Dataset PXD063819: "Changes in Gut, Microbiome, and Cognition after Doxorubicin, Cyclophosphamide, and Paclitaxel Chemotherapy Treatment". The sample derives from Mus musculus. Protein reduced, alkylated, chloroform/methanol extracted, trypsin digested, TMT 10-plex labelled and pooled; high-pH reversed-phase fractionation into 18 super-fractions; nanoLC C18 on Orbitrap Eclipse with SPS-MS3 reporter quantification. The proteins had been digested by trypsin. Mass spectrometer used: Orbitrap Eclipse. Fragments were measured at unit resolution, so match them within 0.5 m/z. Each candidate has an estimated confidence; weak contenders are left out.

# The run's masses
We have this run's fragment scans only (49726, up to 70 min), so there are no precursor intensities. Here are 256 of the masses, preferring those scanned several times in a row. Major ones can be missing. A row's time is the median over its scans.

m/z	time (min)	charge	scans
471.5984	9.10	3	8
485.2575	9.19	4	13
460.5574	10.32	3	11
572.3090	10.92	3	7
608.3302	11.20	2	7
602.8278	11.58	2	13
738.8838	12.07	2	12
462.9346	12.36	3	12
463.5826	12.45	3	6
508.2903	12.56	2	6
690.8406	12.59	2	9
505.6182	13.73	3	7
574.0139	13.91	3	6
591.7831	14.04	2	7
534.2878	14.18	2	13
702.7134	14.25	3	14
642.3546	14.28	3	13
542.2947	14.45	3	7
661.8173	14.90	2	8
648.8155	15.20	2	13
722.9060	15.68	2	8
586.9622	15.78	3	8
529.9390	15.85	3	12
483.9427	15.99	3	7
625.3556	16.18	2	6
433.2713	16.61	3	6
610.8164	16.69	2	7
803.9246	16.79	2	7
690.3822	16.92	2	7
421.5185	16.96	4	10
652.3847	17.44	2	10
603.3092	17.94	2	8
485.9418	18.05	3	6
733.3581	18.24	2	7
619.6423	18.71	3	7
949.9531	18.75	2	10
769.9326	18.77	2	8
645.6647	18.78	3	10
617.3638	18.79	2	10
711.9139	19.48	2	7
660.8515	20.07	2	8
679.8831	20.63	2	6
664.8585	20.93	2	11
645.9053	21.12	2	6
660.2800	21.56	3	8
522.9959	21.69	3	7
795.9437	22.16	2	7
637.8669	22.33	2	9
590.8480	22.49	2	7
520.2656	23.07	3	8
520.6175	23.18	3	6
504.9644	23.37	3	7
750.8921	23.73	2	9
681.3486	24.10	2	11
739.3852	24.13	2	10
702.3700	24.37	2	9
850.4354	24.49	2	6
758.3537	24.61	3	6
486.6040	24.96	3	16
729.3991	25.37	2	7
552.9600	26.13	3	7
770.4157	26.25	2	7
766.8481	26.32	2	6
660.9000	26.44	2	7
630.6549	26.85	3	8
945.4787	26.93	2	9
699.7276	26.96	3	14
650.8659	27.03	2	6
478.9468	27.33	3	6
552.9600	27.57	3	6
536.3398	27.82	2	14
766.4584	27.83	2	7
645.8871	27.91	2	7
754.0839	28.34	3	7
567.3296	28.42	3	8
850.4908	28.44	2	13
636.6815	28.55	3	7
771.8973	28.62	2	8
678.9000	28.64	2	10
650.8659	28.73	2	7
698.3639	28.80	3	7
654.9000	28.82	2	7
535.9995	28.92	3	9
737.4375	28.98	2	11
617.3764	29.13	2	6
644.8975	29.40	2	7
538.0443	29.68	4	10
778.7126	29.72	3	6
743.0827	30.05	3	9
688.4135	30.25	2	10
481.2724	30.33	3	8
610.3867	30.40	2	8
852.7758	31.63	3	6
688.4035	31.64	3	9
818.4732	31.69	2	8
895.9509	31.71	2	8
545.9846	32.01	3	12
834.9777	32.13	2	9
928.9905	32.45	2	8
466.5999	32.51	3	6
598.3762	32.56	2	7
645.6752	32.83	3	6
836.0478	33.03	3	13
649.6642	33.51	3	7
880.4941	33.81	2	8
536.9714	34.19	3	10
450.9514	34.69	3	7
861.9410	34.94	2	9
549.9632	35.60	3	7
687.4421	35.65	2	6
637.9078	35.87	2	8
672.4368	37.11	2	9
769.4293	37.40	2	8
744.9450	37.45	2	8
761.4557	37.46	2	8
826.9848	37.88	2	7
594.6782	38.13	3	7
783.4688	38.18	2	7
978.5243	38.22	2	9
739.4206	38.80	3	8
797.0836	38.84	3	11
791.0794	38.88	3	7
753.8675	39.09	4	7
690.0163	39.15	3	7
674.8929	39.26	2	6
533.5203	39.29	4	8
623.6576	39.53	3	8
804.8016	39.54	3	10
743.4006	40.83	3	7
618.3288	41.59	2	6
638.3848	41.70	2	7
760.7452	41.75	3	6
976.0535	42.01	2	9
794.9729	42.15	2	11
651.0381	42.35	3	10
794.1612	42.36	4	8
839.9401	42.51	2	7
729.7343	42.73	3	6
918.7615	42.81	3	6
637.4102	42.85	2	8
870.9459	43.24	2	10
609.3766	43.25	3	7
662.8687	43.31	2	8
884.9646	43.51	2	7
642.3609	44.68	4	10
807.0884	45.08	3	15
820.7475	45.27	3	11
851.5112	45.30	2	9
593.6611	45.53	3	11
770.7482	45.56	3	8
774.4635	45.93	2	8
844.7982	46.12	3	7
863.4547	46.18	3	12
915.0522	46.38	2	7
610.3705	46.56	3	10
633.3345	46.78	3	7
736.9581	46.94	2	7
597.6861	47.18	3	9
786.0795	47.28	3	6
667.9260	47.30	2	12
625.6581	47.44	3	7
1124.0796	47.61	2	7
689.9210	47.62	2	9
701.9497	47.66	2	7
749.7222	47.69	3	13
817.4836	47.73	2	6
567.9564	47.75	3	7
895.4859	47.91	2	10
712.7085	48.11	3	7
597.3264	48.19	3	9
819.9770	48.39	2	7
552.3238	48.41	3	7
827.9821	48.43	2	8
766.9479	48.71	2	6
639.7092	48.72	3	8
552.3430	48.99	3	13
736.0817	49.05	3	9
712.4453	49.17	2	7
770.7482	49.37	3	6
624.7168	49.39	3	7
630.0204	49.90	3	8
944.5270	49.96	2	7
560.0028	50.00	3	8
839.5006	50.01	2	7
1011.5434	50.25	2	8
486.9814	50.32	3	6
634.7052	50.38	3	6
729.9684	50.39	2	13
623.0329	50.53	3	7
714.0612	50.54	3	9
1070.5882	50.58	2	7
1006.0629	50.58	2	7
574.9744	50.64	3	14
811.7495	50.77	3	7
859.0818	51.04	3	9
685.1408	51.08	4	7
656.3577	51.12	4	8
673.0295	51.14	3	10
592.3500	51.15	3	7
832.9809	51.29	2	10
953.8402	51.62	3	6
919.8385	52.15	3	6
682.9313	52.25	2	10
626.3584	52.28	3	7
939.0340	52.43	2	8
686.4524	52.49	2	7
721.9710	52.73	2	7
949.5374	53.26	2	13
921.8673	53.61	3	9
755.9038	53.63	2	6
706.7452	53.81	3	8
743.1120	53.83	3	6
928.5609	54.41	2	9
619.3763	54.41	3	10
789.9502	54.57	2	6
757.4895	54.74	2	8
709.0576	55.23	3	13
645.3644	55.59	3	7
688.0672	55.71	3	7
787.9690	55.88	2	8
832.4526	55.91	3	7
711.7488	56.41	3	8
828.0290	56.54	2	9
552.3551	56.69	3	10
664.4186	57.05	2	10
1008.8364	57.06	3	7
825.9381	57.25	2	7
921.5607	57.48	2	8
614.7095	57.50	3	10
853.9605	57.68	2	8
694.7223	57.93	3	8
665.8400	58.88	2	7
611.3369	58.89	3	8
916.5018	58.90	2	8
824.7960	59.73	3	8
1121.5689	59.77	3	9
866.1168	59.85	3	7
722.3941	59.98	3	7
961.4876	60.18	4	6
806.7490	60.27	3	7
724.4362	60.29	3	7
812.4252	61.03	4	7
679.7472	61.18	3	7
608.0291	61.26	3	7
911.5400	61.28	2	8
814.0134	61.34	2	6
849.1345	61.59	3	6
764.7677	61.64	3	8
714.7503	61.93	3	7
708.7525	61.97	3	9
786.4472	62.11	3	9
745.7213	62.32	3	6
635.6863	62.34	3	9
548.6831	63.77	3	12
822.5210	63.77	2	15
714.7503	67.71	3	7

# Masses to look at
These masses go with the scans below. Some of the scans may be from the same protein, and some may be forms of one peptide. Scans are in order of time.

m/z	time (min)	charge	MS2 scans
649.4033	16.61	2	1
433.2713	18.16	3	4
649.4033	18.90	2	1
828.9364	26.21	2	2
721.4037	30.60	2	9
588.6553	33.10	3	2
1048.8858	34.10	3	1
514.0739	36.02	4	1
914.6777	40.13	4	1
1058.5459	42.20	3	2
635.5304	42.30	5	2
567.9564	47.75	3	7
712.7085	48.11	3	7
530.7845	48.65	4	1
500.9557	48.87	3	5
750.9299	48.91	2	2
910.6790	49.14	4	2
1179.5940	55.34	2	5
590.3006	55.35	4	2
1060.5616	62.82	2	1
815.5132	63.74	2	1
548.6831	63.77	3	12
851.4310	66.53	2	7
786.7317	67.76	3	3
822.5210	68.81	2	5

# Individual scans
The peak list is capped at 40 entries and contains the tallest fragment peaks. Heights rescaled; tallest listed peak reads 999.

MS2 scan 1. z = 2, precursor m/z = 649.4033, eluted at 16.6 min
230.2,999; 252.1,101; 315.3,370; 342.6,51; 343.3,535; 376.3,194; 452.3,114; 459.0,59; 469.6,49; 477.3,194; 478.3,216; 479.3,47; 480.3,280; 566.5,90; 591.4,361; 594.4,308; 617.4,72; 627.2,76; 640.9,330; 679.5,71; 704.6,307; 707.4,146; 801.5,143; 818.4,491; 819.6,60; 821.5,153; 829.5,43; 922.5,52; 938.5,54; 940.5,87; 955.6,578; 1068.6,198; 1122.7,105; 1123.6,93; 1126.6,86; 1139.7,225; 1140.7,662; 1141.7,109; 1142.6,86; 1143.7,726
Plausible peptides: {"[TMT6plex]-LHNLNTK[TMT6plex]": "99%"}
Peak assignments:
a1+: 315.3
b1+: 343.3
y1+: 376.3
a2+: 452.3
y2+: 477.3
y6++: 478.3
b2+: 480.3
a3+: 566.5
y3+: 591.4
b3+: 594.4
a4+: 679.5
y4+: 704.6
b4+: 707.4
y5-NH3+: 801.5
y5+: 818.4
b5+: 821.5
b6+: 922.5
y6-NH3+: 938.5
y6+: 955.6

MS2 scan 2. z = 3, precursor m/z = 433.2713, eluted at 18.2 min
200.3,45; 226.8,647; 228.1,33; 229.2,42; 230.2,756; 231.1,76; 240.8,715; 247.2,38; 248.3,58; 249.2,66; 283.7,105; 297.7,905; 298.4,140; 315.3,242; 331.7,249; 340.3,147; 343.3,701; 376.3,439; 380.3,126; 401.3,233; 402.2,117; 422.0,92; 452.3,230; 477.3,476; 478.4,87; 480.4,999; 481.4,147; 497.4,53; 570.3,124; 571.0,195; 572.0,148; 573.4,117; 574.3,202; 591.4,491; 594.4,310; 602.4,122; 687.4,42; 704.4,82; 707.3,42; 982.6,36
The same neutral mass as scan 1, at another charge, but 2 min later. Recurring here: that scan's b1+, b2+, b3+, y1+, y2+, y3+ and y4+.
Plausible peptides: {"[TMT6plex]-LHNLNTK[TMT6plex]": "99%"}
Peak assignments:
b2++: 240.8
b3++: 297.7
a1+: 315.3
b1+: 343.3
y1+: 376.3
a2+: 452.3
y2+: 477.3
b2+: 480.4
b2+ iso1: 481.4
y3-H2O+: 573.4
y3-NH3+: 574.3
y3+: 591.4
b3+: 594.4
y4-NH3+: 687.4
y4+: 704.4

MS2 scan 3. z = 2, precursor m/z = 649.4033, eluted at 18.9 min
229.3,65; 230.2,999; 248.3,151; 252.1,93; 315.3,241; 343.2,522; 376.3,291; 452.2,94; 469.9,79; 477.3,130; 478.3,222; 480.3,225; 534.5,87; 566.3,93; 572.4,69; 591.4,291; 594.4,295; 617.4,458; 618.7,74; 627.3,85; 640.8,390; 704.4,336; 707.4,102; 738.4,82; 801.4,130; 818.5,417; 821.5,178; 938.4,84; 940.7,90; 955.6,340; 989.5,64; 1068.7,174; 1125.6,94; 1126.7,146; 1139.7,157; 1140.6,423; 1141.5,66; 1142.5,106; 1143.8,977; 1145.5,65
Same precursor as scan 1, but 2 min later. The peaks in common include scan 1's b5+, y1+, y2+, y3+, y4+, y5+, y6+ and y6++.
Plausible peptides: {"[TMT6plex]-LHNLNTK[TMT6plex]": "99%"}
Peak assignments:
a1+: 315.3
b1+: 343.2
y1+: 376.3
a2+: 452.2
y2+: 477.3
y6++: 478.3
b2+: 480.3
a3+: 566.3
y3+: 591.4
b3+: 594.4
precursor-H2O++: 640.8
y4+: 704.4
b4+: 707.4
y5-NH3+: 801.4
y5+: 818.5
b5+: 821.5
y6+: 955.6

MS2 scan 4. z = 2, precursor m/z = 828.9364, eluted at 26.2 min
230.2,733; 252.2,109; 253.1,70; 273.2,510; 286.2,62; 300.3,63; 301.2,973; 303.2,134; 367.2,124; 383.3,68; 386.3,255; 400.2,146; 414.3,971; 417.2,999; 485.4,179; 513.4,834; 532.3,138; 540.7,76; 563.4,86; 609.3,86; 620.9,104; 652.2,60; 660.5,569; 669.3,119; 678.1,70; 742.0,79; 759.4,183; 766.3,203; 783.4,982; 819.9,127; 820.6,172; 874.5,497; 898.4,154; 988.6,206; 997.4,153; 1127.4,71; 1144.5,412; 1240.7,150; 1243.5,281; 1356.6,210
Plausible peptides: {"[TMT6plex]-ALVFVDNHDNQR": "99%"}
Peak assignments:
a1+: 273.2
y2-NH3+: 286.2
b1+: 301.2
y2+: 303.2
y6-H2O++: 383.3
a2+: 386.3
y3-NH3+: 400.2
b2+: 414.3
y3+: 417.2
a3+: 485.4
b3+: 513.4
y4+: 532.3
b8++: 563.4
b9++: 620.9
y5-NH3+: 652.2
b4+: 660.5
y5+: 669.3
b10++: 678.1
b11++: 742.0
b5+: 759.4
y6-NH3+: 766.3
y6+: 783.4
precursor-H2O++: 819.9
b6+: 874.5
y7+: 898.4
b7+: 988.6
y8+: 997.4
y9-NH3+: 1127.4
y9+: 1144.5
b9+: 1240.7
y10+: 1243.5
y11+: 1356.6

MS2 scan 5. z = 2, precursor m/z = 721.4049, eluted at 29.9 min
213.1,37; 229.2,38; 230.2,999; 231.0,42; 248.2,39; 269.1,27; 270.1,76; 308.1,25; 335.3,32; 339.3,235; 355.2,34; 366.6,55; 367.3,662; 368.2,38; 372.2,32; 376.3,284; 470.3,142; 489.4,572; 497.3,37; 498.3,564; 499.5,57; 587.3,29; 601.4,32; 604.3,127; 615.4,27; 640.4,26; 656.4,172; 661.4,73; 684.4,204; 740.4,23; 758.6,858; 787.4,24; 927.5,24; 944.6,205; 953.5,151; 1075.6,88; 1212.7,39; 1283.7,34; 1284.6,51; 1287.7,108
Plausible peptides: {"[TMT6plex]-HMWPGDIK[TMT6plex]": "99%"}
Peak assignments:
a1+: 339.3
b1+: 367.3
b1+ iso1: 368.2
y1+: 376.3
a2+: 470.3
y2+: 489.4
b2+: 498.3
b2+ iso1: 499.5
y3+: 604.3
a3+: 656.4
y4+: 661.4
b3+: 684.4
y5-H2O+: 740.4
y5+: 758.6
y6-NH3+: 927.5
y6+: 944.6
b6+: 953.5
y7+: 1075.6

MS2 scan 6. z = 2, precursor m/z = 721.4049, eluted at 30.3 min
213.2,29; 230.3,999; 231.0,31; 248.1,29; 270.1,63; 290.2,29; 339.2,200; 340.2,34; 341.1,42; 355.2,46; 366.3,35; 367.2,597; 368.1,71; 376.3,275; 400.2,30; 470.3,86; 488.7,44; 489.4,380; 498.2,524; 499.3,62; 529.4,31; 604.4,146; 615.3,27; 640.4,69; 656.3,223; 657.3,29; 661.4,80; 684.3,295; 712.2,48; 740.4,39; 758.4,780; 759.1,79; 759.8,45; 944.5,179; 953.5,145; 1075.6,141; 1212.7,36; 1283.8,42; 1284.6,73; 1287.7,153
Same precursor as scan 5 and at about the same time. The peaks in common include that scan's b6+, y1+, y2+, y3+, y4+, y5+, y6+ and y7+.
Plausible peptides: {"[TMT6plex]-HMWPGDIK[TMT6plex]": "99%"}
Peak assignments:
a1+: 339.2
b1+: 367.2
b1+ iso1: 368.1
y1+: 376.3
a2+: 470.3
y2+: 489.4
b2+: 498.2
b2+ iso1: 499.3
y7-H2O++: 529.4
y3+: 604.4
a3+: 656.3
y4+: 661.4
b3+: 684.3
y5-H2O+: 740.4
y5+: 758.4
y6+: 944.5
b6+: 953.5
y7+: 1075.6

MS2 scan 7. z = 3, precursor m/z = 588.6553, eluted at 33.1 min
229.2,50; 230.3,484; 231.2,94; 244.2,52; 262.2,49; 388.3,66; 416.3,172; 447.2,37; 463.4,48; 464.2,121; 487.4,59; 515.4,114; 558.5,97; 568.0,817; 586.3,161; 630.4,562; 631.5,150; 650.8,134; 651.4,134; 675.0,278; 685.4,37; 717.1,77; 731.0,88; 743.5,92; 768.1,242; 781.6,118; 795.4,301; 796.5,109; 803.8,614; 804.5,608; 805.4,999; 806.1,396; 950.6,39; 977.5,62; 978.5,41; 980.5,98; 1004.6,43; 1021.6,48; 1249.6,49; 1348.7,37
Plausible peptides: {"[TMT6plex]-WVDIAK[TMT6plex]EC[Carbamidomethyl]ER": "99%"}
Peak assignments:
a1+: 388.3
b1+: 416.3
y3-NH3+: 447.2
y3+: 464.2
a2+: 487.4
b2+: 515.4
y7++: 568.0
b6++: 586.3
b3+: 630.4
b3+ iso1: 631.5
b7++: 650.8
y9++: 675.0
b8++: 731.0
b4+: 743.5
b9++: 795.4
y5+: 950.6
y6-NH3+: 1004.6
y6+: 1021.6
y8+: 1249.6
y9+: 1348.7

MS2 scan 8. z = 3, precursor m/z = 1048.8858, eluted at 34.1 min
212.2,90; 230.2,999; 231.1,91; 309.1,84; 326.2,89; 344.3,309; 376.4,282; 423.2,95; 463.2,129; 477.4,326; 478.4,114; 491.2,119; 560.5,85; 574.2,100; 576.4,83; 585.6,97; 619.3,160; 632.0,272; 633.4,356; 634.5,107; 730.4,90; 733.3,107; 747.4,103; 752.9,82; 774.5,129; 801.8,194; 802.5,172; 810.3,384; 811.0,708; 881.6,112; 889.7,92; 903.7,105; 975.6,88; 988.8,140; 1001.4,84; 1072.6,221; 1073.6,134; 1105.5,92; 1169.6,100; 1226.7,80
Plausible peptides: {"[TMT6plex]-NFQNGK[TMT6plex]DQNDWIGPPNNNGVTK[TMT6plex]": "99%"}
Peak assignments:
b1+: 344.3
y1+: 376.4
a2+: 463.2
y2+: 477.4
y2+ iso1: 478.4
b2+: 491.2
y3+: 576.4
y9++: 585.6
b3+: 619.3
b7++: 632.0
y4+: 633.4
y4+ iso1: 634.5
y5-NH3+: 730.4
b4+: 733.3
y5+: 747.4
b9++: 752.9
b10++: 810.3
b11++: 903.7
y7+: 975.6
b13++: 988.8
y8+: 1072.6
y8+ iso1: 1073.6
y9+: 1169.6
y10+: 1226.7

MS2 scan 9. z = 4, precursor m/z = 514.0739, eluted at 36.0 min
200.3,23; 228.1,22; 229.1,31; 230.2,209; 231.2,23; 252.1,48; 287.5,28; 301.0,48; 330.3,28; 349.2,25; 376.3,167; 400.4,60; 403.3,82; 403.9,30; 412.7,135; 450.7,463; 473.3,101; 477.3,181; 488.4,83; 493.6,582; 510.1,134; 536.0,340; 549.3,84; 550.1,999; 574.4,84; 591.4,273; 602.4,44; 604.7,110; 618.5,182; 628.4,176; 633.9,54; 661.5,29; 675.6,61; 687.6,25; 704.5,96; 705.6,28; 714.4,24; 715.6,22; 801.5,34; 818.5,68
Relative to scan 2, the neutral mass is about 755.47 Da heavier. Recurring here: scan 2's y1+, y2+, y3+ and y4+. Moved by the same mass, divided by the ion's charge: scan 2's b2++ to 618.5 (b7++ here), b3++ to 675.6 (b8++ here).
Plausible peptides: {"[TMT6plex]-AVLDK[TMT6plex]LHNLNTK[TMT6plex]": "99%"}
Peak assignments:
y1+: 376.3
b2+: 400.4
b7+++: 412.7
b8+++: 450.7
y2+: 477.3
b9+++: 488.4
b5++: 493.6
b6++: 550.1
y3-NH3+: 574.4
y3+: 591.4
b7++: 618.5
b4+: 628.4
b8++: 675.6
y4+: 704.5
y4+ iso1: 705.6
y5-NH3+: 801.5
y5+: 818.5

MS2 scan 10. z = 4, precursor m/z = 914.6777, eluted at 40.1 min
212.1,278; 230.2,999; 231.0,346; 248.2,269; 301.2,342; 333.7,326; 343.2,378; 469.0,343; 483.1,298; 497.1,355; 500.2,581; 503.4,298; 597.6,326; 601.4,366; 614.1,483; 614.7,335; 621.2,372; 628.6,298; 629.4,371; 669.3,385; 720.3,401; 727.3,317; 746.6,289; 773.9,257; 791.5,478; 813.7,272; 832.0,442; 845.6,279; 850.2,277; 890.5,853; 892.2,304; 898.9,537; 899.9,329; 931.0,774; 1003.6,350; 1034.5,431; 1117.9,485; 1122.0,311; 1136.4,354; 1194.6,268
Plausible peptides: {"[TMT6plex]-IYVDAVINHMC[Carbamidomethyl]GSGNPAGTSSTC[Carbamidomethyl]GSYLNPNNR": "75%", "[TMT6plex]-IYVDAVINHM[Oxidation]C[Carbamidomethyl]GAGNPAGTSSTC[Carbamidomethyl]GSYLNPNNR": "25%"}
More than one peptide fits the precursor and some of the fragments.
Peak assignments for the first candidate:
b1+: 343.2
y4-NH3+: 483.1
y4+: 500.2
y5+: 614.1
b4+: 720.3
y6+: 727.3
b11++: 773.9
b5+: 791.5
b13++: 845.6
y16++: 850.2
y7+ or b6+: 890.5
b15++: 931.0
b7+: 1003.6
y9+: 1034.5
y22++: 1136.4
y10+: 1194.6

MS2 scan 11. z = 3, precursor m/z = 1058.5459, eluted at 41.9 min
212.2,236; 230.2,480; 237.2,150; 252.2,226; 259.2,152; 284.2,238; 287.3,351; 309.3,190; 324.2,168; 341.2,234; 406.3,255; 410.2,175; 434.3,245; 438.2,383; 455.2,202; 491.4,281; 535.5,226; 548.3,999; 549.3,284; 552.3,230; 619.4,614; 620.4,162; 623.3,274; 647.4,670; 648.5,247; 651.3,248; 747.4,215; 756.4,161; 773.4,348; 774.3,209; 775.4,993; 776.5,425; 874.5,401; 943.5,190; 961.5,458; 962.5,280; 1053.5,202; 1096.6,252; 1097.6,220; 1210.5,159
Plausible peptides: {"[TMT6plex]-GFGGVQVSPPNENVVVHNPSRPWWER": "90%"}
Peak assignments:
a1+: 259.2
b1+: 287.3
b5++: 324.2
a2+: 406.3
b2+: 434.3
b3+: 491.4
b4+: 548.3
b4+ iso1: 549.3
a5+: 619.4
b5+: 647.4
b5+ iso1: 648.5
y5-NH3+: 756.4
y5+: 773.4
y5+ iso1: 774.3
b6+: 775.4
b6+ iso1: 776.5
b7+: 874.5
b8-H2O+: 943.5
b8+: 961.5
b8+ iso1: 962.5
y8-NH3+: 1096.6
y8-NH3+ iso1: 1097.6

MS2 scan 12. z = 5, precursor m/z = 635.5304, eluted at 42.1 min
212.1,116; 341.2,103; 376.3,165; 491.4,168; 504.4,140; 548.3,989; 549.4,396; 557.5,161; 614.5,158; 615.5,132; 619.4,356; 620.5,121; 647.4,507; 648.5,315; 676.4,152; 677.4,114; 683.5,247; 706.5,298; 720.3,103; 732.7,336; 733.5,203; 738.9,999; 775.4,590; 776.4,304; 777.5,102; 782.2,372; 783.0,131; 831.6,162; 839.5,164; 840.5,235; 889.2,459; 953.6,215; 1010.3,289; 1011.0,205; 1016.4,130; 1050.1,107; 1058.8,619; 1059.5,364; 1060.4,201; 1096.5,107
The same neutral mass as scan 11, at another charge and at about the same time. The peaks in common include that scan's b3+, b4+, b5+ and b6+.
Plausible peptides: {"[TMT6plex]-GFGGVQVSPPNENVVVHNPSRPWWER": "99%"}
Peak assignments:
b3+: 491.4
b4+: 548.3
b4+ iso1: 549.4
y8++: 557.5
y9++: 614.5
a5+: 619.4
b5+: 647.4
y4+: 676.4
b6+: 775.4
b6+ iso1: 776.4
y12++: 782.2
y13++: 831.6
y16++: 1010.3
y17++: 1058.8
y8-NH3+: 1096.5

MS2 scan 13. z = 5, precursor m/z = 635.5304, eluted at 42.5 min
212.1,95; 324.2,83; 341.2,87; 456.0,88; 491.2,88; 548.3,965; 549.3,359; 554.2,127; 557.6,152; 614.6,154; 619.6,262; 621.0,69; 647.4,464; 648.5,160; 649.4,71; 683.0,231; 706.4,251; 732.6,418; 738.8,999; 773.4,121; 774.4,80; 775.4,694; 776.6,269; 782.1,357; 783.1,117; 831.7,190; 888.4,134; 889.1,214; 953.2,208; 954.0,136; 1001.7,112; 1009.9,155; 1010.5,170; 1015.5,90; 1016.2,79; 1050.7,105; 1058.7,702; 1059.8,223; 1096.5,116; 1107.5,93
Same precursor as scan 12 and at about the same time. The peaks in common include that scan's b5+, b6+, y8++, y9++, y12++, y13++, y16++ and y17++.
Plausible peptides: {"[TMT6plex]-GFGGVQVSPPNENVVVHNPSRPWWER": "99%"}
Peak assignments:
b5++: 324.2
b3+: 491.2
b4+: 548.3
b4+ iso1: 549.3
y8++: 557.6
y9++: 614.6
b5+: 647.4
b5+ iso1: 648.5
y10++: 683.0
y17+++: 706.4
y11++ or y18-H2O+++: 732.6
y18+++: 738.8
y5+: 773.4
b6+: 775.4
b6+ iso1: 776.6
y12++: 782.1
y13++: 831.7
y14++: 888.4
y15++: 953.2
y16++: 1009.9
y17++: 1058.7
y8-NH3+: 1096.5
y18++: 1107.5

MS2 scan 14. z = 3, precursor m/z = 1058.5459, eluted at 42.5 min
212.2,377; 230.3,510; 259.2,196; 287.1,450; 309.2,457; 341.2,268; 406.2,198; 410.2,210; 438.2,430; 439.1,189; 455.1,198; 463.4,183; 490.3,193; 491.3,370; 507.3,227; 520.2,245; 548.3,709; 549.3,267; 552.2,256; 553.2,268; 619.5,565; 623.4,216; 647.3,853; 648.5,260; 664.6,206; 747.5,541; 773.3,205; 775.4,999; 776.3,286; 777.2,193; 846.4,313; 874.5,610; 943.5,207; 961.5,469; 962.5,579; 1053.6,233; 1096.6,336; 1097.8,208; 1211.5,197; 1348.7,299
Same precursor as scan 11. The peaks in common include scan 11's b1+, b3+, b4+, b5+, b6+, b7+, b8+ and y5+.
Plausible peptides: {"[TMT6plex]-GFGGVQVSPPNENVVVHNPSRPWWER": "90%"}
Peak assignments:
a1+: 259.2
b1+: 287.1
a2+: 406.2
a3+: 463.4
y3+: 490.3
b3+: 491.3
a4+: 520.2
b4+: 548.3
b4+ iso1: 549.3
b5+: 647.3
b5+ iso1: 648.5
a6+: 747.5
y5+: 773.3
b6+: 775.4
b6+ iso1: 776.3
b7+: 874.5
b8-H2O+: 943.5
b8+: 961.5

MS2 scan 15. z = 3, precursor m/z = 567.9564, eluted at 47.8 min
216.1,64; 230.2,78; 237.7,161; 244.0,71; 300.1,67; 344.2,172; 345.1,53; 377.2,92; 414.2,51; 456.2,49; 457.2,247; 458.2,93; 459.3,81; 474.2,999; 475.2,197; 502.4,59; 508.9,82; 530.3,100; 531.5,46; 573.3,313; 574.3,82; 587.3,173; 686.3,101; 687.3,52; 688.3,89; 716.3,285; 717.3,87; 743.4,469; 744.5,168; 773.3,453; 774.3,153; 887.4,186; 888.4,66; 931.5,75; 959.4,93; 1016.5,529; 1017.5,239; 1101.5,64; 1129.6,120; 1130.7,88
Plausible peptides: {"[TMT6plex]-NWGEGWGLVPSDR": "99%"}
Peak assignments:
y4++: 237.7
b1+: 344.2
y3+: 377.2
y4-NH3+: 457.2
y4-NH3+ iso1: 458.2
y4+: 474.2
y4+ iso1: 475.2
a2+: 502.4
b7++: 508.9
b2+: 530.3
b2+ iso1: 531.5
y5+: 573.3
y5+ iso1: 574.3
b3+: 587.3
y6+: 686.3
y6+ iso1: 687.3
a4+: 688.3
b4+: 716.3
b4+ iso1: 717.3
y7+: 743.4
y7+ iso1: 744.5
b5+: 773.3
b5+ iso1: 774.3
a6+: 931.5
b6+: 959.4
b7+: 1016.5
b7+ iso1: 1017.5
a8+: 1101.5
b8+: 1129.6
b8+ iso1: 1130.7

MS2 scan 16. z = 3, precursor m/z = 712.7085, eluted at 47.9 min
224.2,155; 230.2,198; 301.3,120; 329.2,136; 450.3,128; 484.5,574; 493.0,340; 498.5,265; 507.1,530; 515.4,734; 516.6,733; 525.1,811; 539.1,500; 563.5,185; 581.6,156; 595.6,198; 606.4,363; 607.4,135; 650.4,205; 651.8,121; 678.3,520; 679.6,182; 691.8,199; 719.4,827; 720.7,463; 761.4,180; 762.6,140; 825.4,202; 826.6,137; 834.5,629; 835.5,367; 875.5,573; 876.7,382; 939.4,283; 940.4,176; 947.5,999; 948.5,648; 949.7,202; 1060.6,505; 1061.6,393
Plausible peptides: {"[TMT6plex]-VADYM[Oxidation]NHLIDIGVAGFR": "99%"}
Peak assignments:
a1+: 301.3
b1+: 329.2
y4+: 450.3
b3+: 515.4
b7++: 539.1
b8++: 595.6
y6+: 606.4
y6+ iso1: 607.4
a4+: 650.4
b9++: 651.8
b4+: 678.3
y7+: 719.4
b5+: 825.4
y8+: 834.5
y8+ iso1: 835.5
b6+: 939.4
b6+ iso1: 940.4
y9+: 947.5
y9+ iso1: 948.5
y10+: 1060.6
y10+ iso1: 1061.6

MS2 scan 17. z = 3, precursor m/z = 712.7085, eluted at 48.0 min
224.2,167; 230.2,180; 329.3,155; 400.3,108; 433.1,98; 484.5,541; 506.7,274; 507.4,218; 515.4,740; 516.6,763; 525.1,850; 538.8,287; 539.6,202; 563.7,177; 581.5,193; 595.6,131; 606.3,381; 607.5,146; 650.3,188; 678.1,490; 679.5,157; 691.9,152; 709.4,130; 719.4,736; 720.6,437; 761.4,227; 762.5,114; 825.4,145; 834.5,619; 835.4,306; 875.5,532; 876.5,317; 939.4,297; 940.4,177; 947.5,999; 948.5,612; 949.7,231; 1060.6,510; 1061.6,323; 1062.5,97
The same precursor as scan 16 and at about the same time. Shared peaks include scan 16's b6+, b7++, b8++, y6+, y7+, y8+, y9+ and y10+.
Plausible peptides: {"[TMT6plex]-VADYM[Oxidation]NHLIDIGVAGFR": "99%"}
Peak assignments:
b1+: 329.3
b2+: 400.3
b3+: 515.4
b7++: 538.8
b8++: 595.6
y6+: 606.3
y6+ iso1: 607.5
b10++: 709.4
y7+: 719.4
y7+ iso1: 720.6
b5+: 825.4
y8+: 834.5
y8+ iso1: 835.4
b6+: 939.4
b6+ iso1: 940.4
y9+: 947.5
y9+ iso1: 948.5
y10+: 1060.6
y10+ iso1: 1061.6

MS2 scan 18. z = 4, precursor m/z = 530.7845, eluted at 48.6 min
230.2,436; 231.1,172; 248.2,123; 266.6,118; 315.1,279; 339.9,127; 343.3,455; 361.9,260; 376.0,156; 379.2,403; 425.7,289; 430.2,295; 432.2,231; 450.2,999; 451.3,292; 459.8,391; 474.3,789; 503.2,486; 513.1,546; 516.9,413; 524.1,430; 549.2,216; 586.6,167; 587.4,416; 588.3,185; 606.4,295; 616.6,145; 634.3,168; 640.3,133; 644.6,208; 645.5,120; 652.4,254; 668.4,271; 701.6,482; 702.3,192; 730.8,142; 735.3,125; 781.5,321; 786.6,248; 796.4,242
Compared with scan 16, the neutral mass is about 15.99 Da lighter. Shared peaks include scan 16's y4+ and y6+. Shifted by that mass, divided by the ion's charge: that scan's b8++ to 587.4.
Plausible peptides: {"[TMT6plex]-VADYMNHLIDIGVAGFR": "90%"}
Peak assignments:
y3+: 379.2
y4-H2O+ or y12-H2O+++: 432.2
y4+: 450.2
y4+ iso1: 451.3
y9++: 474.3
y5+: 549.2
b8++: 587.4
y6+: 606.4
b10++: 701.6
b12++: 786.6

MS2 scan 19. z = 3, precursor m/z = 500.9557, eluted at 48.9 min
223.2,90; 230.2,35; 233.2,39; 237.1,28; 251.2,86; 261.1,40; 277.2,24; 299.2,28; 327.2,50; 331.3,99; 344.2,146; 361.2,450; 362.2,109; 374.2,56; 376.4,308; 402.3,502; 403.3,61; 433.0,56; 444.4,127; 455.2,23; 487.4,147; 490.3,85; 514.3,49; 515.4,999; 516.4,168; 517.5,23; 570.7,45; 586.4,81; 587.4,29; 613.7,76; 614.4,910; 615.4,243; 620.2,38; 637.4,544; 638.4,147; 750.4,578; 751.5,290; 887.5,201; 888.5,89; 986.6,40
Plausible peptides: {"[TMT6plex]-TAIVHLFEWR": "99%"}
Peak assignments:
b1+: 331.3
y2-NH3+: 344.2
y2+: 361.2
y2+ iso1: 362.2
a2+: 374.2
b5++: 376.4
b2+: 402.3
b2+ iso1: 403.3
b6++: 433.0
y6++: 444.4
a3+: 487.4
y3+: 490.3
b3+: 515.4
b3+ iso1: 516.4
b4+: 614.4
b4+ iso1: 615.4
y4-NH3+: 620.2
y4+: 637.4
y4+ iso1: 638.4
y5+: 750.4
y6+: 887.5
y6+ iso1: 888.5
y7+: 986.6

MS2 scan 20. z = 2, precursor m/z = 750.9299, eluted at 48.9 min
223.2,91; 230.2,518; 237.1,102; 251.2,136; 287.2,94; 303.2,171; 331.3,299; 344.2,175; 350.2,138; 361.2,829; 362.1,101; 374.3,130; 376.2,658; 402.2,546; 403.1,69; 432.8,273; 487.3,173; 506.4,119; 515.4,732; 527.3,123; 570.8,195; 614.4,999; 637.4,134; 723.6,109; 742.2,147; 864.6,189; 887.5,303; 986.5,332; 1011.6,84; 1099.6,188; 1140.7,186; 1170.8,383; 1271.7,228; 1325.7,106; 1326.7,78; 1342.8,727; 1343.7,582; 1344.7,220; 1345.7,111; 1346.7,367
Same neutral mass as scan 19, in a different charge state and at about the same time. Shared peaks include scan 19's b2+, b3+, b4+, b6++, y2+, y4+, y6+ and y7+.
Plausible peptides: {"[TMT6plex]-TAIVHLFEWR": "99%"}
Peak assignments:
a1+: 303.2
b1+: 331.3
y2-NH3+: 344.2
y2+: 361.2
y2+ iso1: 362.1
a2+: 374.3
b2+: 402.2
b2+ iso1: 403.1
b6++: 432.8
a3+: 487.3
b7++: 506.4
b3+: 515.4
b8++: 570.8
b4+: 614.4
y4+: 637.4
precursor-H2O++: 742.2
b6+: 864.6
y6+: 887.5
y7+: 986.5
b7+: 1011.6
y8+: 1099.6
b8+: 1140.7
y9+: 1170.8

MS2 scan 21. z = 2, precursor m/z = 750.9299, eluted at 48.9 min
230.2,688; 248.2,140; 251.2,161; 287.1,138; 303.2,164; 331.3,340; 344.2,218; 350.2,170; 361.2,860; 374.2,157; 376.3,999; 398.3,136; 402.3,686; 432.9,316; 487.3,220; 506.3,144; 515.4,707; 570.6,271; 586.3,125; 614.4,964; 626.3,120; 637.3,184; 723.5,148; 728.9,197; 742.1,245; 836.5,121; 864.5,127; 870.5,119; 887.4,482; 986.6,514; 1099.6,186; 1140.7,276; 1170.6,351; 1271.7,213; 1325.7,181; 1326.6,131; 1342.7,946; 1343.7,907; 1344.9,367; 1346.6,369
Same precursor as scan 20 and at about the same time. Shared peaks include that scan's b7++, b8+, y2+, y4+, y6+, y7+, y8+ and y9+.
Plausible peptides: {"[TMT6plex]-TAIVHLFEWR": "99%"}
Peak assignments:
a1+: 303.2
b1+: 331.3
y2-NH3+: 344.2
y2+: 361.2
a2+: 374.2
b2+: 402.3
b6++: 432.9
a3+: 487.3
b7++: 506.3
b3+: 515.4
y9++ or a4+: 586.3
b4+: 614.4
y4+: 637.3
a5+: 723.5
precursor-H2O++: 742.1
b6+: 864.5
y6-NH3+: 870.5
y6+: 887.4
y7+: 986.6
y8+: 1099.6
b8+: 1140.7
y9+: 1170.6

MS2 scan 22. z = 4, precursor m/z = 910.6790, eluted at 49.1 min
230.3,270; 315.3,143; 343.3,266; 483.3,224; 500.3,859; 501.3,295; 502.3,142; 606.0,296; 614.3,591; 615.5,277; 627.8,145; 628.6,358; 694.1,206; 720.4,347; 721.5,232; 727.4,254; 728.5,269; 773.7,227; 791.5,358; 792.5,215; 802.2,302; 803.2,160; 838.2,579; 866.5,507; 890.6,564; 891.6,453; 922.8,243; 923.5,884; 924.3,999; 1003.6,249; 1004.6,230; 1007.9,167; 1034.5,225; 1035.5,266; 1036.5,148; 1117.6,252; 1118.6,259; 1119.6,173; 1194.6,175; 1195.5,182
Plausible peptides: {"[TMT6plex]-IYVDAVINHMC[Carbamidomethyl]GAGNPAGTSSTC[Carbamidomethyl]GSYLNPNNR": "98%"}
Peak assignments:
a1+: 315.3
b1+: 343.3
y4-NH3+: 483.3
y4+: 500.3
y4+ iso1: 501.3
y5+: 614.3
b9++: 627.8
b4+: 720.4
y6+: 727.4
b11++: 773.7
b5+: 791.5
b5+ iso1: 792.5
b12++: 802.2
b6+: 890.6
b15++: 922.8
b7+: 1003.6
y9+: 1034.5
b18++: 1035.5
b8+: 1117.6
y10+: 1194.6

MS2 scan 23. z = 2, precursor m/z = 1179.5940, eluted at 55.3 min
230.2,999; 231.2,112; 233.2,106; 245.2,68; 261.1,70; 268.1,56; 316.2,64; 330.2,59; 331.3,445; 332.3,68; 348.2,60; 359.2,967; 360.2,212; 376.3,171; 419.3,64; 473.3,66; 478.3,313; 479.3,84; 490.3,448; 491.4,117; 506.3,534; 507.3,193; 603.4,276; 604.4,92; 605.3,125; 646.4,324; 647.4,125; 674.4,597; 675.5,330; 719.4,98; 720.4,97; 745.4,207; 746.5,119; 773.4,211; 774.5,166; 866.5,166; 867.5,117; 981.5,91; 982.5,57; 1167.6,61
Plausible peptides: {"[TMT6plex]-EFPAVPYSAWDFNDNK[TMT6plex]": "99%"}
Peak assignments:
a1+: 331.3
b1+: 359.2
b1+ iso1: 360.2
y1+: 376.3
y2-NH3+: 473.3
a2+: 478.3
y2+: 490.3
y2+ iso1: 491.4
b2+: 506.3
b2+ iso1: 507.3
b3+: 603.4
b3+ iso1: 604.4
y3+: 605.3
a4+: 646.4
b4+: 674.4
b4+ iso1: 675.5
y4+: 719.4
a5+: 745.4
b5+: 773.4
y5+: 866.5
y5+ iso1: 867.5
y6+: 981.5
y6+ iso1: 982.5
y7+: 1167.6

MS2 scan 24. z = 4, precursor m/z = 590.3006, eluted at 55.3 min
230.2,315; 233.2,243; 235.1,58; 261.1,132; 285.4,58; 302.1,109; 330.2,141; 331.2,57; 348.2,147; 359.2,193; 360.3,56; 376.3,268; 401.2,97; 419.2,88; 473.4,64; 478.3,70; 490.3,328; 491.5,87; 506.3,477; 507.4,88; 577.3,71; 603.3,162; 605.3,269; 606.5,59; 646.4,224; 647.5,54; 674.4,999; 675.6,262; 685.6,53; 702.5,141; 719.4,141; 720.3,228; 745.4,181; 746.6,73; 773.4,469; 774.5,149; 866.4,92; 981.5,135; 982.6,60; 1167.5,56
The same neutral mass as scan 23, in a different charge state and at about the same time. The peaks in common include scan 23's b5+, y1+, y2+, y3+, y4+, y5+, y6+ and y7+.
Plausible peptides: {"[TMT6plex]-EFPAVPYSAWDFNDNK[TMT6plex]": "99%"}
Peak assignments:
b3++: 302.1
b1+: 359.2
y1+: 376.3
y2-NH3+: 473.4
a2+: 478.3
y2+: 490.3
y2+ iso1: 491.5
b2+: 506.3
b2+ iso1: 507.4
b3+: 603.3
y3+: 605.3
y3+ iso1: 606.5
a4+: 646.4
b4+: 674.4
y4+: 719.4
b5+: 773.4
b5+ iso1: 774.5
y5+: 866.4
y6+: 981.5
y6+ iso1: 982.6
y7+: 1167.5

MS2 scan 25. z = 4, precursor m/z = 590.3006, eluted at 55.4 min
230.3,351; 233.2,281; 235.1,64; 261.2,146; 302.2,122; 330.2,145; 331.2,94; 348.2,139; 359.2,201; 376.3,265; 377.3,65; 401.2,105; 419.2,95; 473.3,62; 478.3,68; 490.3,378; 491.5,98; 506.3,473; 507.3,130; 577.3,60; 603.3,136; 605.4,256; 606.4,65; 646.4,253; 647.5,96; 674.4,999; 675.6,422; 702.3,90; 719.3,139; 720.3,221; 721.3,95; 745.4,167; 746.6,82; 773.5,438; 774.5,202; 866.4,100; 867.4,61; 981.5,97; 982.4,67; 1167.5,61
Same precursor as scan 24 and at about the same time. The peaks in common include scan 24's b5+, y1+, y2+, y3+, y4+, y5+, y6+ and y7+.
Plausible peptides: {"[TMT6plex]-EFPAVPYSAWDFNDNK[TMT6plex]": "99%"}
Peak assignments:
b3++: 302.2
b1+: 359.2
y1+: 376.3
y1+ iso1: 377.3
y2-NH3+: 473.3
a2+: 478.3
y2+: 490.3
y2+ iso1: 491.5
b2+: 506.3
b2+ iso1: 507.3
b3+: 603.3
y3+: 605.4
y3+ iso1: 606.4
a4+: 646.4
b4+: 674.4
y4-NH3+: 702.3
y4+: 719.3
b5+: 773.5
b5+ iso1: 774.5
y5+: 866.4
y5+ iso1: 867.4
y6+: 981.5
y6+ iso1: 982.4
y7+: 1167.5

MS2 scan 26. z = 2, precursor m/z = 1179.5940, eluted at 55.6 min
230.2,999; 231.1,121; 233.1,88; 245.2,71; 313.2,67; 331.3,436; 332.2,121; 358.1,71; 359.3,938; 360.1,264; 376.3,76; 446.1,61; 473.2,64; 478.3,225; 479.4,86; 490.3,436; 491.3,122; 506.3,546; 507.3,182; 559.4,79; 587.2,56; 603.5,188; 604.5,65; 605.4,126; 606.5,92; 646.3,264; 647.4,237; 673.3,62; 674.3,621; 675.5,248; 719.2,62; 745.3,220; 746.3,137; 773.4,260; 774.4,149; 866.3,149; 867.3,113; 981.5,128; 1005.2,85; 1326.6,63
The same precursor as scan 23 and at about the same time. Shared peaks include that scan's b4+, b5+, y1+, y2+, y3+, y4+, y5+ and y6+.
Plausible peptides: {"[TMT6plex]-EFPAVPYSAWDFNDNK[TMT6plex]": "99%"}
Peak assignments:
a1+: 331.3
b1+: 359.3
b1+ iso1: 360.1
y1+: 376.3
y2-NH3+: 473.2
a2+: 478.3
y2+: 490.3
y2+ iso1: 491.3
b2+: 506.3
b2+ iso1: 507.3
y3-H2O+: 587.2
b3+: 603.5
b3+ iso1: 604.5
y3+: 605.4
a4+: 646.3
b4+: 674.3
b4+ iso1: 675.5
y4+: 719.2
a5+ or y10++: 745.3
b5+: 773.4
b5+ iso1: 774.4
y5+: 866.3
y6+: 981.5

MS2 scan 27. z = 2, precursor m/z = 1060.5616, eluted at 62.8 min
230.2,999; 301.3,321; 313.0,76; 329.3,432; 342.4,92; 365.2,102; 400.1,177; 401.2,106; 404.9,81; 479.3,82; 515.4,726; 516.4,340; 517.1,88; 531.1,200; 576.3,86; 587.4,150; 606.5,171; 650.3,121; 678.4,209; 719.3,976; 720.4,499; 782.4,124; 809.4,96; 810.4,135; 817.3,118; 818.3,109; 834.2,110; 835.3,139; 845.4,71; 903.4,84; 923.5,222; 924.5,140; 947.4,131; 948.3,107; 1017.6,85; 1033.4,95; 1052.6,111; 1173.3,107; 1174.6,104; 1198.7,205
Compared with scan 16, this peptide measures about 16.00 Da lighter. Recurring here: scan 16's b1+, b3+, b4+, y6+, y7+ and y9+. Shifted by that mass, divided by the ion's charge: scan 16's b5+ to 809.4, b6+ to 923.5, b8++ to 587.4.
Plausible peptides: {"[TMT6plex]-VADYMNHLIDIGVAGFR": "99%"}
Peak assignments:
a1+: 301.3
b1+: 329.3
b2+: 400.1
b3+: 515.4
b3+ iso1: 516.4
y10++: 531.1
b8++: 587.4
y6+: 606.5
a4+: 650.3
b4+: 678.4
y7+: 719.3
y7+ iso1: 720.4
b5+: 809.4
b6+: 923.5
b6+ iso1: 924.5
y9+: 947.4

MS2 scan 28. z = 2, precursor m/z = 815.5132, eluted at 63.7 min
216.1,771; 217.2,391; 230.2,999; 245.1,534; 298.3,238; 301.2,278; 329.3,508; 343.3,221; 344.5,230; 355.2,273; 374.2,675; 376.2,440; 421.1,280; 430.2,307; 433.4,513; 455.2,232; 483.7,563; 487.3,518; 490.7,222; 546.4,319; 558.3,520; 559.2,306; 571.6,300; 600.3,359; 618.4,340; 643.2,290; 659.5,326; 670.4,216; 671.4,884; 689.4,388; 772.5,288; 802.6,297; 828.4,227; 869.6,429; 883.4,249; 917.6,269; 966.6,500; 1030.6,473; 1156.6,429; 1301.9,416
Plausible peptides: {"[TMT6plex]-VTGLLDLALEK[TMT6plex]": "90%", "[TMT6plex]-LSGLLDLALEK[TMT6plex]": "5%"}
More than one peptide fits the precursor and some of the fragments.
Peak assignments for the first candidate:
a1+: 301.2
b1+: 329.3
y1+: 376.2
b2+: 430.2
b3+: 487.3
b4+: 600.3
y3+: 618.4
y4+: 689.4
y5+: 802.6
b6+: 828.4
y6+: 917.6
y7+: 1030.6
y10+: 1301.9

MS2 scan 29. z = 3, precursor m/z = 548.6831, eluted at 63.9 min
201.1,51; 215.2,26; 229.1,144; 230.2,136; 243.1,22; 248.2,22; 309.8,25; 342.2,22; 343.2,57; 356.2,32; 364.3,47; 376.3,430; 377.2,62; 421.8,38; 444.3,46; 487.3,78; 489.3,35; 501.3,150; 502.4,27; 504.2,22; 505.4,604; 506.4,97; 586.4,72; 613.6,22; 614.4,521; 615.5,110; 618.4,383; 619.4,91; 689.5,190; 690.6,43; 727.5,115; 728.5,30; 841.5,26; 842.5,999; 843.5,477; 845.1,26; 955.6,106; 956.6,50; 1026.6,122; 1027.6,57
Plausible peptides: {"[TMT6plex]-LTGLLDLALEK[TMT6plex]": "99%"}
Peak assignments:
y3++: 309.8
b1+: 343.2
b5++: 364.3
y1+: 376.3
y1+ iso1: 377.2
b6++: 421.8
b2+: 444.3
y2-H2O+: 487.3
b3+: 501.3
b3+ iso1: 502.4
y2+: 505.4
y2+ iso1: 506.4
a4+: 586.4
b4+: 614.4
b4+ iso1: 615.5
y3+: 618.4
y3+ iso1: 619.4
y4+: 689.5
y4+ iso1: 690.6
b5+: 727.5
b5+ iso1: 728.5
b6+: 842.5
b6+ iso1: 843.5
b7+: 955.6
b7+ iso1: 956.6
b8+: 1026.6
b8+ iso1: 1027.6

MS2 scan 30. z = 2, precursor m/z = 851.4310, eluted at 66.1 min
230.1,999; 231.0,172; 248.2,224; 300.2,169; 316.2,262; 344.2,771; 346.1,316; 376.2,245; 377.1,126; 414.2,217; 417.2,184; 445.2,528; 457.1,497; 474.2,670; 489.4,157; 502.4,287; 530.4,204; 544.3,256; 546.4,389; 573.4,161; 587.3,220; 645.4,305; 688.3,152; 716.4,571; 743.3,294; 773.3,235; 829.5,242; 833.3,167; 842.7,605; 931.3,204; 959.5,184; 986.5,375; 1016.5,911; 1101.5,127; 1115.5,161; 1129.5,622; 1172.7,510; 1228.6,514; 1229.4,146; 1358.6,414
Same neutral mass as scan 15, at another charge, but 18 min later. The peaks in common include that scan's b5+, b6+, b7+, b8+, y3+, y4+, y5+ and y7+.
Plausible peptides: {"[TMT6plex]-NWGEGWGLVPSDR": "99%"}
Peak assignments:
a1+: 316.2
b1+: 344.2
y3+: 377.1
y4+: 474.2
a2+: 502.4
b2+: 530.4
y5+: 573.4
b3+: 587.3
a4+: 688.3
b4+: 716.4
y7+: 743.3
b5+: 773.3
precursor-H2O++: 842.7
b6+: 959.5
y9+: 986.5
b7+: 1016.5
a8+: 1101.5
y10+: 1115.5
b8+: 1129.5
y11+: 1172.7
b9+: 1228.6
b9+ iso1: 1229.4
y12+: 1358.6

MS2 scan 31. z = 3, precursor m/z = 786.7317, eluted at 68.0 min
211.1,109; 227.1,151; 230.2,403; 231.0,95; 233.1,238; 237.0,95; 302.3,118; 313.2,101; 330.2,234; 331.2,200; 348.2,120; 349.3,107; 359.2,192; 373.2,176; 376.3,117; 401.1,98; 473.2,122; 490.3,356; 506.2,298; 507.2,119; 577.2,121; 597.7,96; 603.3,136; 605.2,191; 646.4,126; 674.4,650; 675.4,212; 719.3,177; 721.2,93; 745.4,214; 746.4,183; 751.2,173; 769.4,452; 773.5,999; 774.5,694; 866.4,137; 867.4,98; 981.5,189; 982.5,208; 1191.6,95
Same neutral mass as scan 24, in a different charge state, but 13 min later. Recurring here: that scan's b4+, b5+, y1+, y2+, y3+, y4+, y5+ and y6+.
Plausible peptides: {"[TMT6plex]-EFPAVPYSAWDFNDNK[TMT6plex]": "99%"}
Peak assignments:
b3++: 302.3
b1+: 359.2
y1+: 376.3
y2-NH3+: 473.2
y2+: 490.3
b2+: 506.2
b2+ iso1: 507.2
b3+: 603.3
y3+: 605.2
b4+: 674.4
b4+ iso1: 675.4
y4+: 719.3
b5+: 773.5
y5+: 866.4
y5+ iso1: 867.4
y6+: 981.5
b9+: 1191.6

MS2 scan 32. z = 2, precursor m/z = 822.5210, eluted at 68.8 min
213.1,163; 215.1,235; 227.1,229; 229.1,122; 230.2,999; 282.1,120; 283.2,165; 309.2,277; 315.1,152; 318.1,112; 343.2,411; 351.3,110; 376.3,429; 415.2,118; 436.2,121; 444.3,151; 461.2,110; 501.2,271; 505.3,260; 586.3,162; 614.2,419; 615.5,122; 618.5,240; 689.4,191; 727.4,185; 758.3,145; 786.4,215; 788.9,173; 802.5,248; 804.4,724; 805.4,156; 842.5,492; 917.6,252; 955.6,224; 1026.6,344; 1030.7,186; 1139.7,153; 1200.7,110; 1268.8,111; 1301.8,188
The same neutral mass as scan 29, at another charge, but 5 min later. The peaks in common include scan 29's b5+, b6+, b7+, b8+, y1+, y2+, y3+ and y4+.
Plausible peptides: {"[TMT6plex]-LTGLLDLALEK[TMT6plex]": "99%"}
Peak assignments:
a1+: 315.1
b1+: 343.2
y1+: 376.3
b2+: 444.3
b3+: 501.2
y2+: 505.3
a4+: 586.3
b4+: 614.2
y3+: 618.5
y4+: 689.4
b5+: 727.4
y5+: 802.5
b6+: 842.5
y6+: 917.6
b7+: 955.6
b8+: 1026.6
y7+: 1030.7
b9+: 1139.7
y9+: 1200.7
b10+: 1268.8
y10+: 1301.8

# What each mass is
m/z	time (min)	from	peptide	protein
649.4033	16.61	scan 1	[TMT6plex]-LHNLNTK[TMT6plex]	Amy2a5 (or a close relative)
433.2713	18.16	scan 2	[TMT6plex]-LHNLNTK[TMT6plex]	Amy2a5 (or a close relative)
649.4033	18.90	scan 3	[TMT6plex]-LHNLNTK[TMT6plex]	Amy2a5 (or a close relative)
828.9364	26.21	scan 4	[TMT6plex]-ALVFVDNHDNQR	Amy2a5 (or a close relative)
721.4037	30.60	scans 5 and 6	[TMT6plex]-HMWPGDIK[TMT6plex]	Amy2a5 (or a close relative)
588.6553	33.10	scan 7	[TMT6plex]-WVDIAK[TMT6plex]EC[Carbamidomethyl]ER	Amy2a5 (or a close relative)
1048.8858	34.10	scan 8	[TMT6plex]-NFQNGK[TMT6plex]DQNDWIGPPNNNGVTK[TMT6plex]	Amy2a5
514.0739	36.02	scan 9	[TMT6plex]-AVLDK[TMT6plex]LHNLNTK[TMT6plex]	Amy2a5
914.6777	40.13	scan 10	[TMT6plex]-IYVDAVINHMC[Carbamidomethyl]GSGNPAGTSSTC[Carbamidomethyl]GSYLNPNNR (uncertain)	a variant or close relative of Amy2a5, if the peptide is right
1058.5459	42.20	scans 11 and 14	[TMT6plex]-GFGGVQVSPPNENVVVHNPSRPWWER	Amy2a5
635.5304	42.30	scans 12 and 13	[TMT6plex]-GFGGVQVSPPNENVVVHNPSRPWWER	Amy2a5
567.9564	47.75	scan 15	[TMT6plex]-NWGEGWGLVPSDR	Amy2a5
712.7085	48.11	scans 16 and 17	[TMT6plex]-VADYM[Oxidation]NHLIDIGVAGFR	Amy2a5 (or a close relative)
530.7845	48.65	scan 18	[TMT6plex]-VADYMNHLIDIGVAGFR	Amy2a5 (or a close relative)
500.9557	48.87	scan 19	[TMT6plex]-TAIVHLFEWR	Amy2a5 (or a close relative)
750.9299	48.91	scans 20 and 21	[TMT6plex]-TAIVHLFEWR	Amy2a5 (or a close relative)
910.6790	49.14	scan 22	[TMT6plex]-IYVDAVINHMC[Carbamidomethyl]GAGNPAGTSSTC[Carbamidomethyl]GSYLNPNNR	Amy2a5
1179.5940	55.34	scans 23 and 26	[TMT6plex]-EFPAVPYSAWDFNDNK[TMT6plex]	Amy2a5
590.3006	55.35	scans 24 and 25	[TMT6plex]-EFPAVPYSAWDFNDNK[TMT6plex]	Amy2a5
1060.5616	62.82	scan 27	[TMT6plex]-VADYMNHLIDIGVAGFR	Amy2a5 (or a close relative)
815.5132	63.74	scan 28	[TMT6plex]-VTGLLDLALEK[TMT6plex]	a variant or close relative of Amy2a5
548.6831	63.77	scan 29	[TMT6plex]-LTGLLDLALEK[TMT6plex]	Amy2a5
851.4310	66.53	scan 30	[TMT6plex]-NWGEGWGLVPSDR	Amy2a5
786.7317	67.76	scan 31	[TMT6plex]-EFPAVPYSAWDFNDNK[TMT6plex]	Amy2a5
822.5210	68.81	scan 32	[TMT6plex]-LTGLLDLALEK[TMT6plex]	Amy2a5

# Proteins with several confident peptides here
- Scans 1, 2, 3, 4, 5, 6, 7, 8, 9, 11, 12, 13, 14, 15, 16, 17, 18, 19, 20, 21, 22, 23, 24, 25, 26, 27, 28, 29, 30, 31 and 32: 14 peptides of Pancreatic alpha-amylase 2a5 (Amy2a5, P00688) or of its close relatives. Scan 10 may belong here too.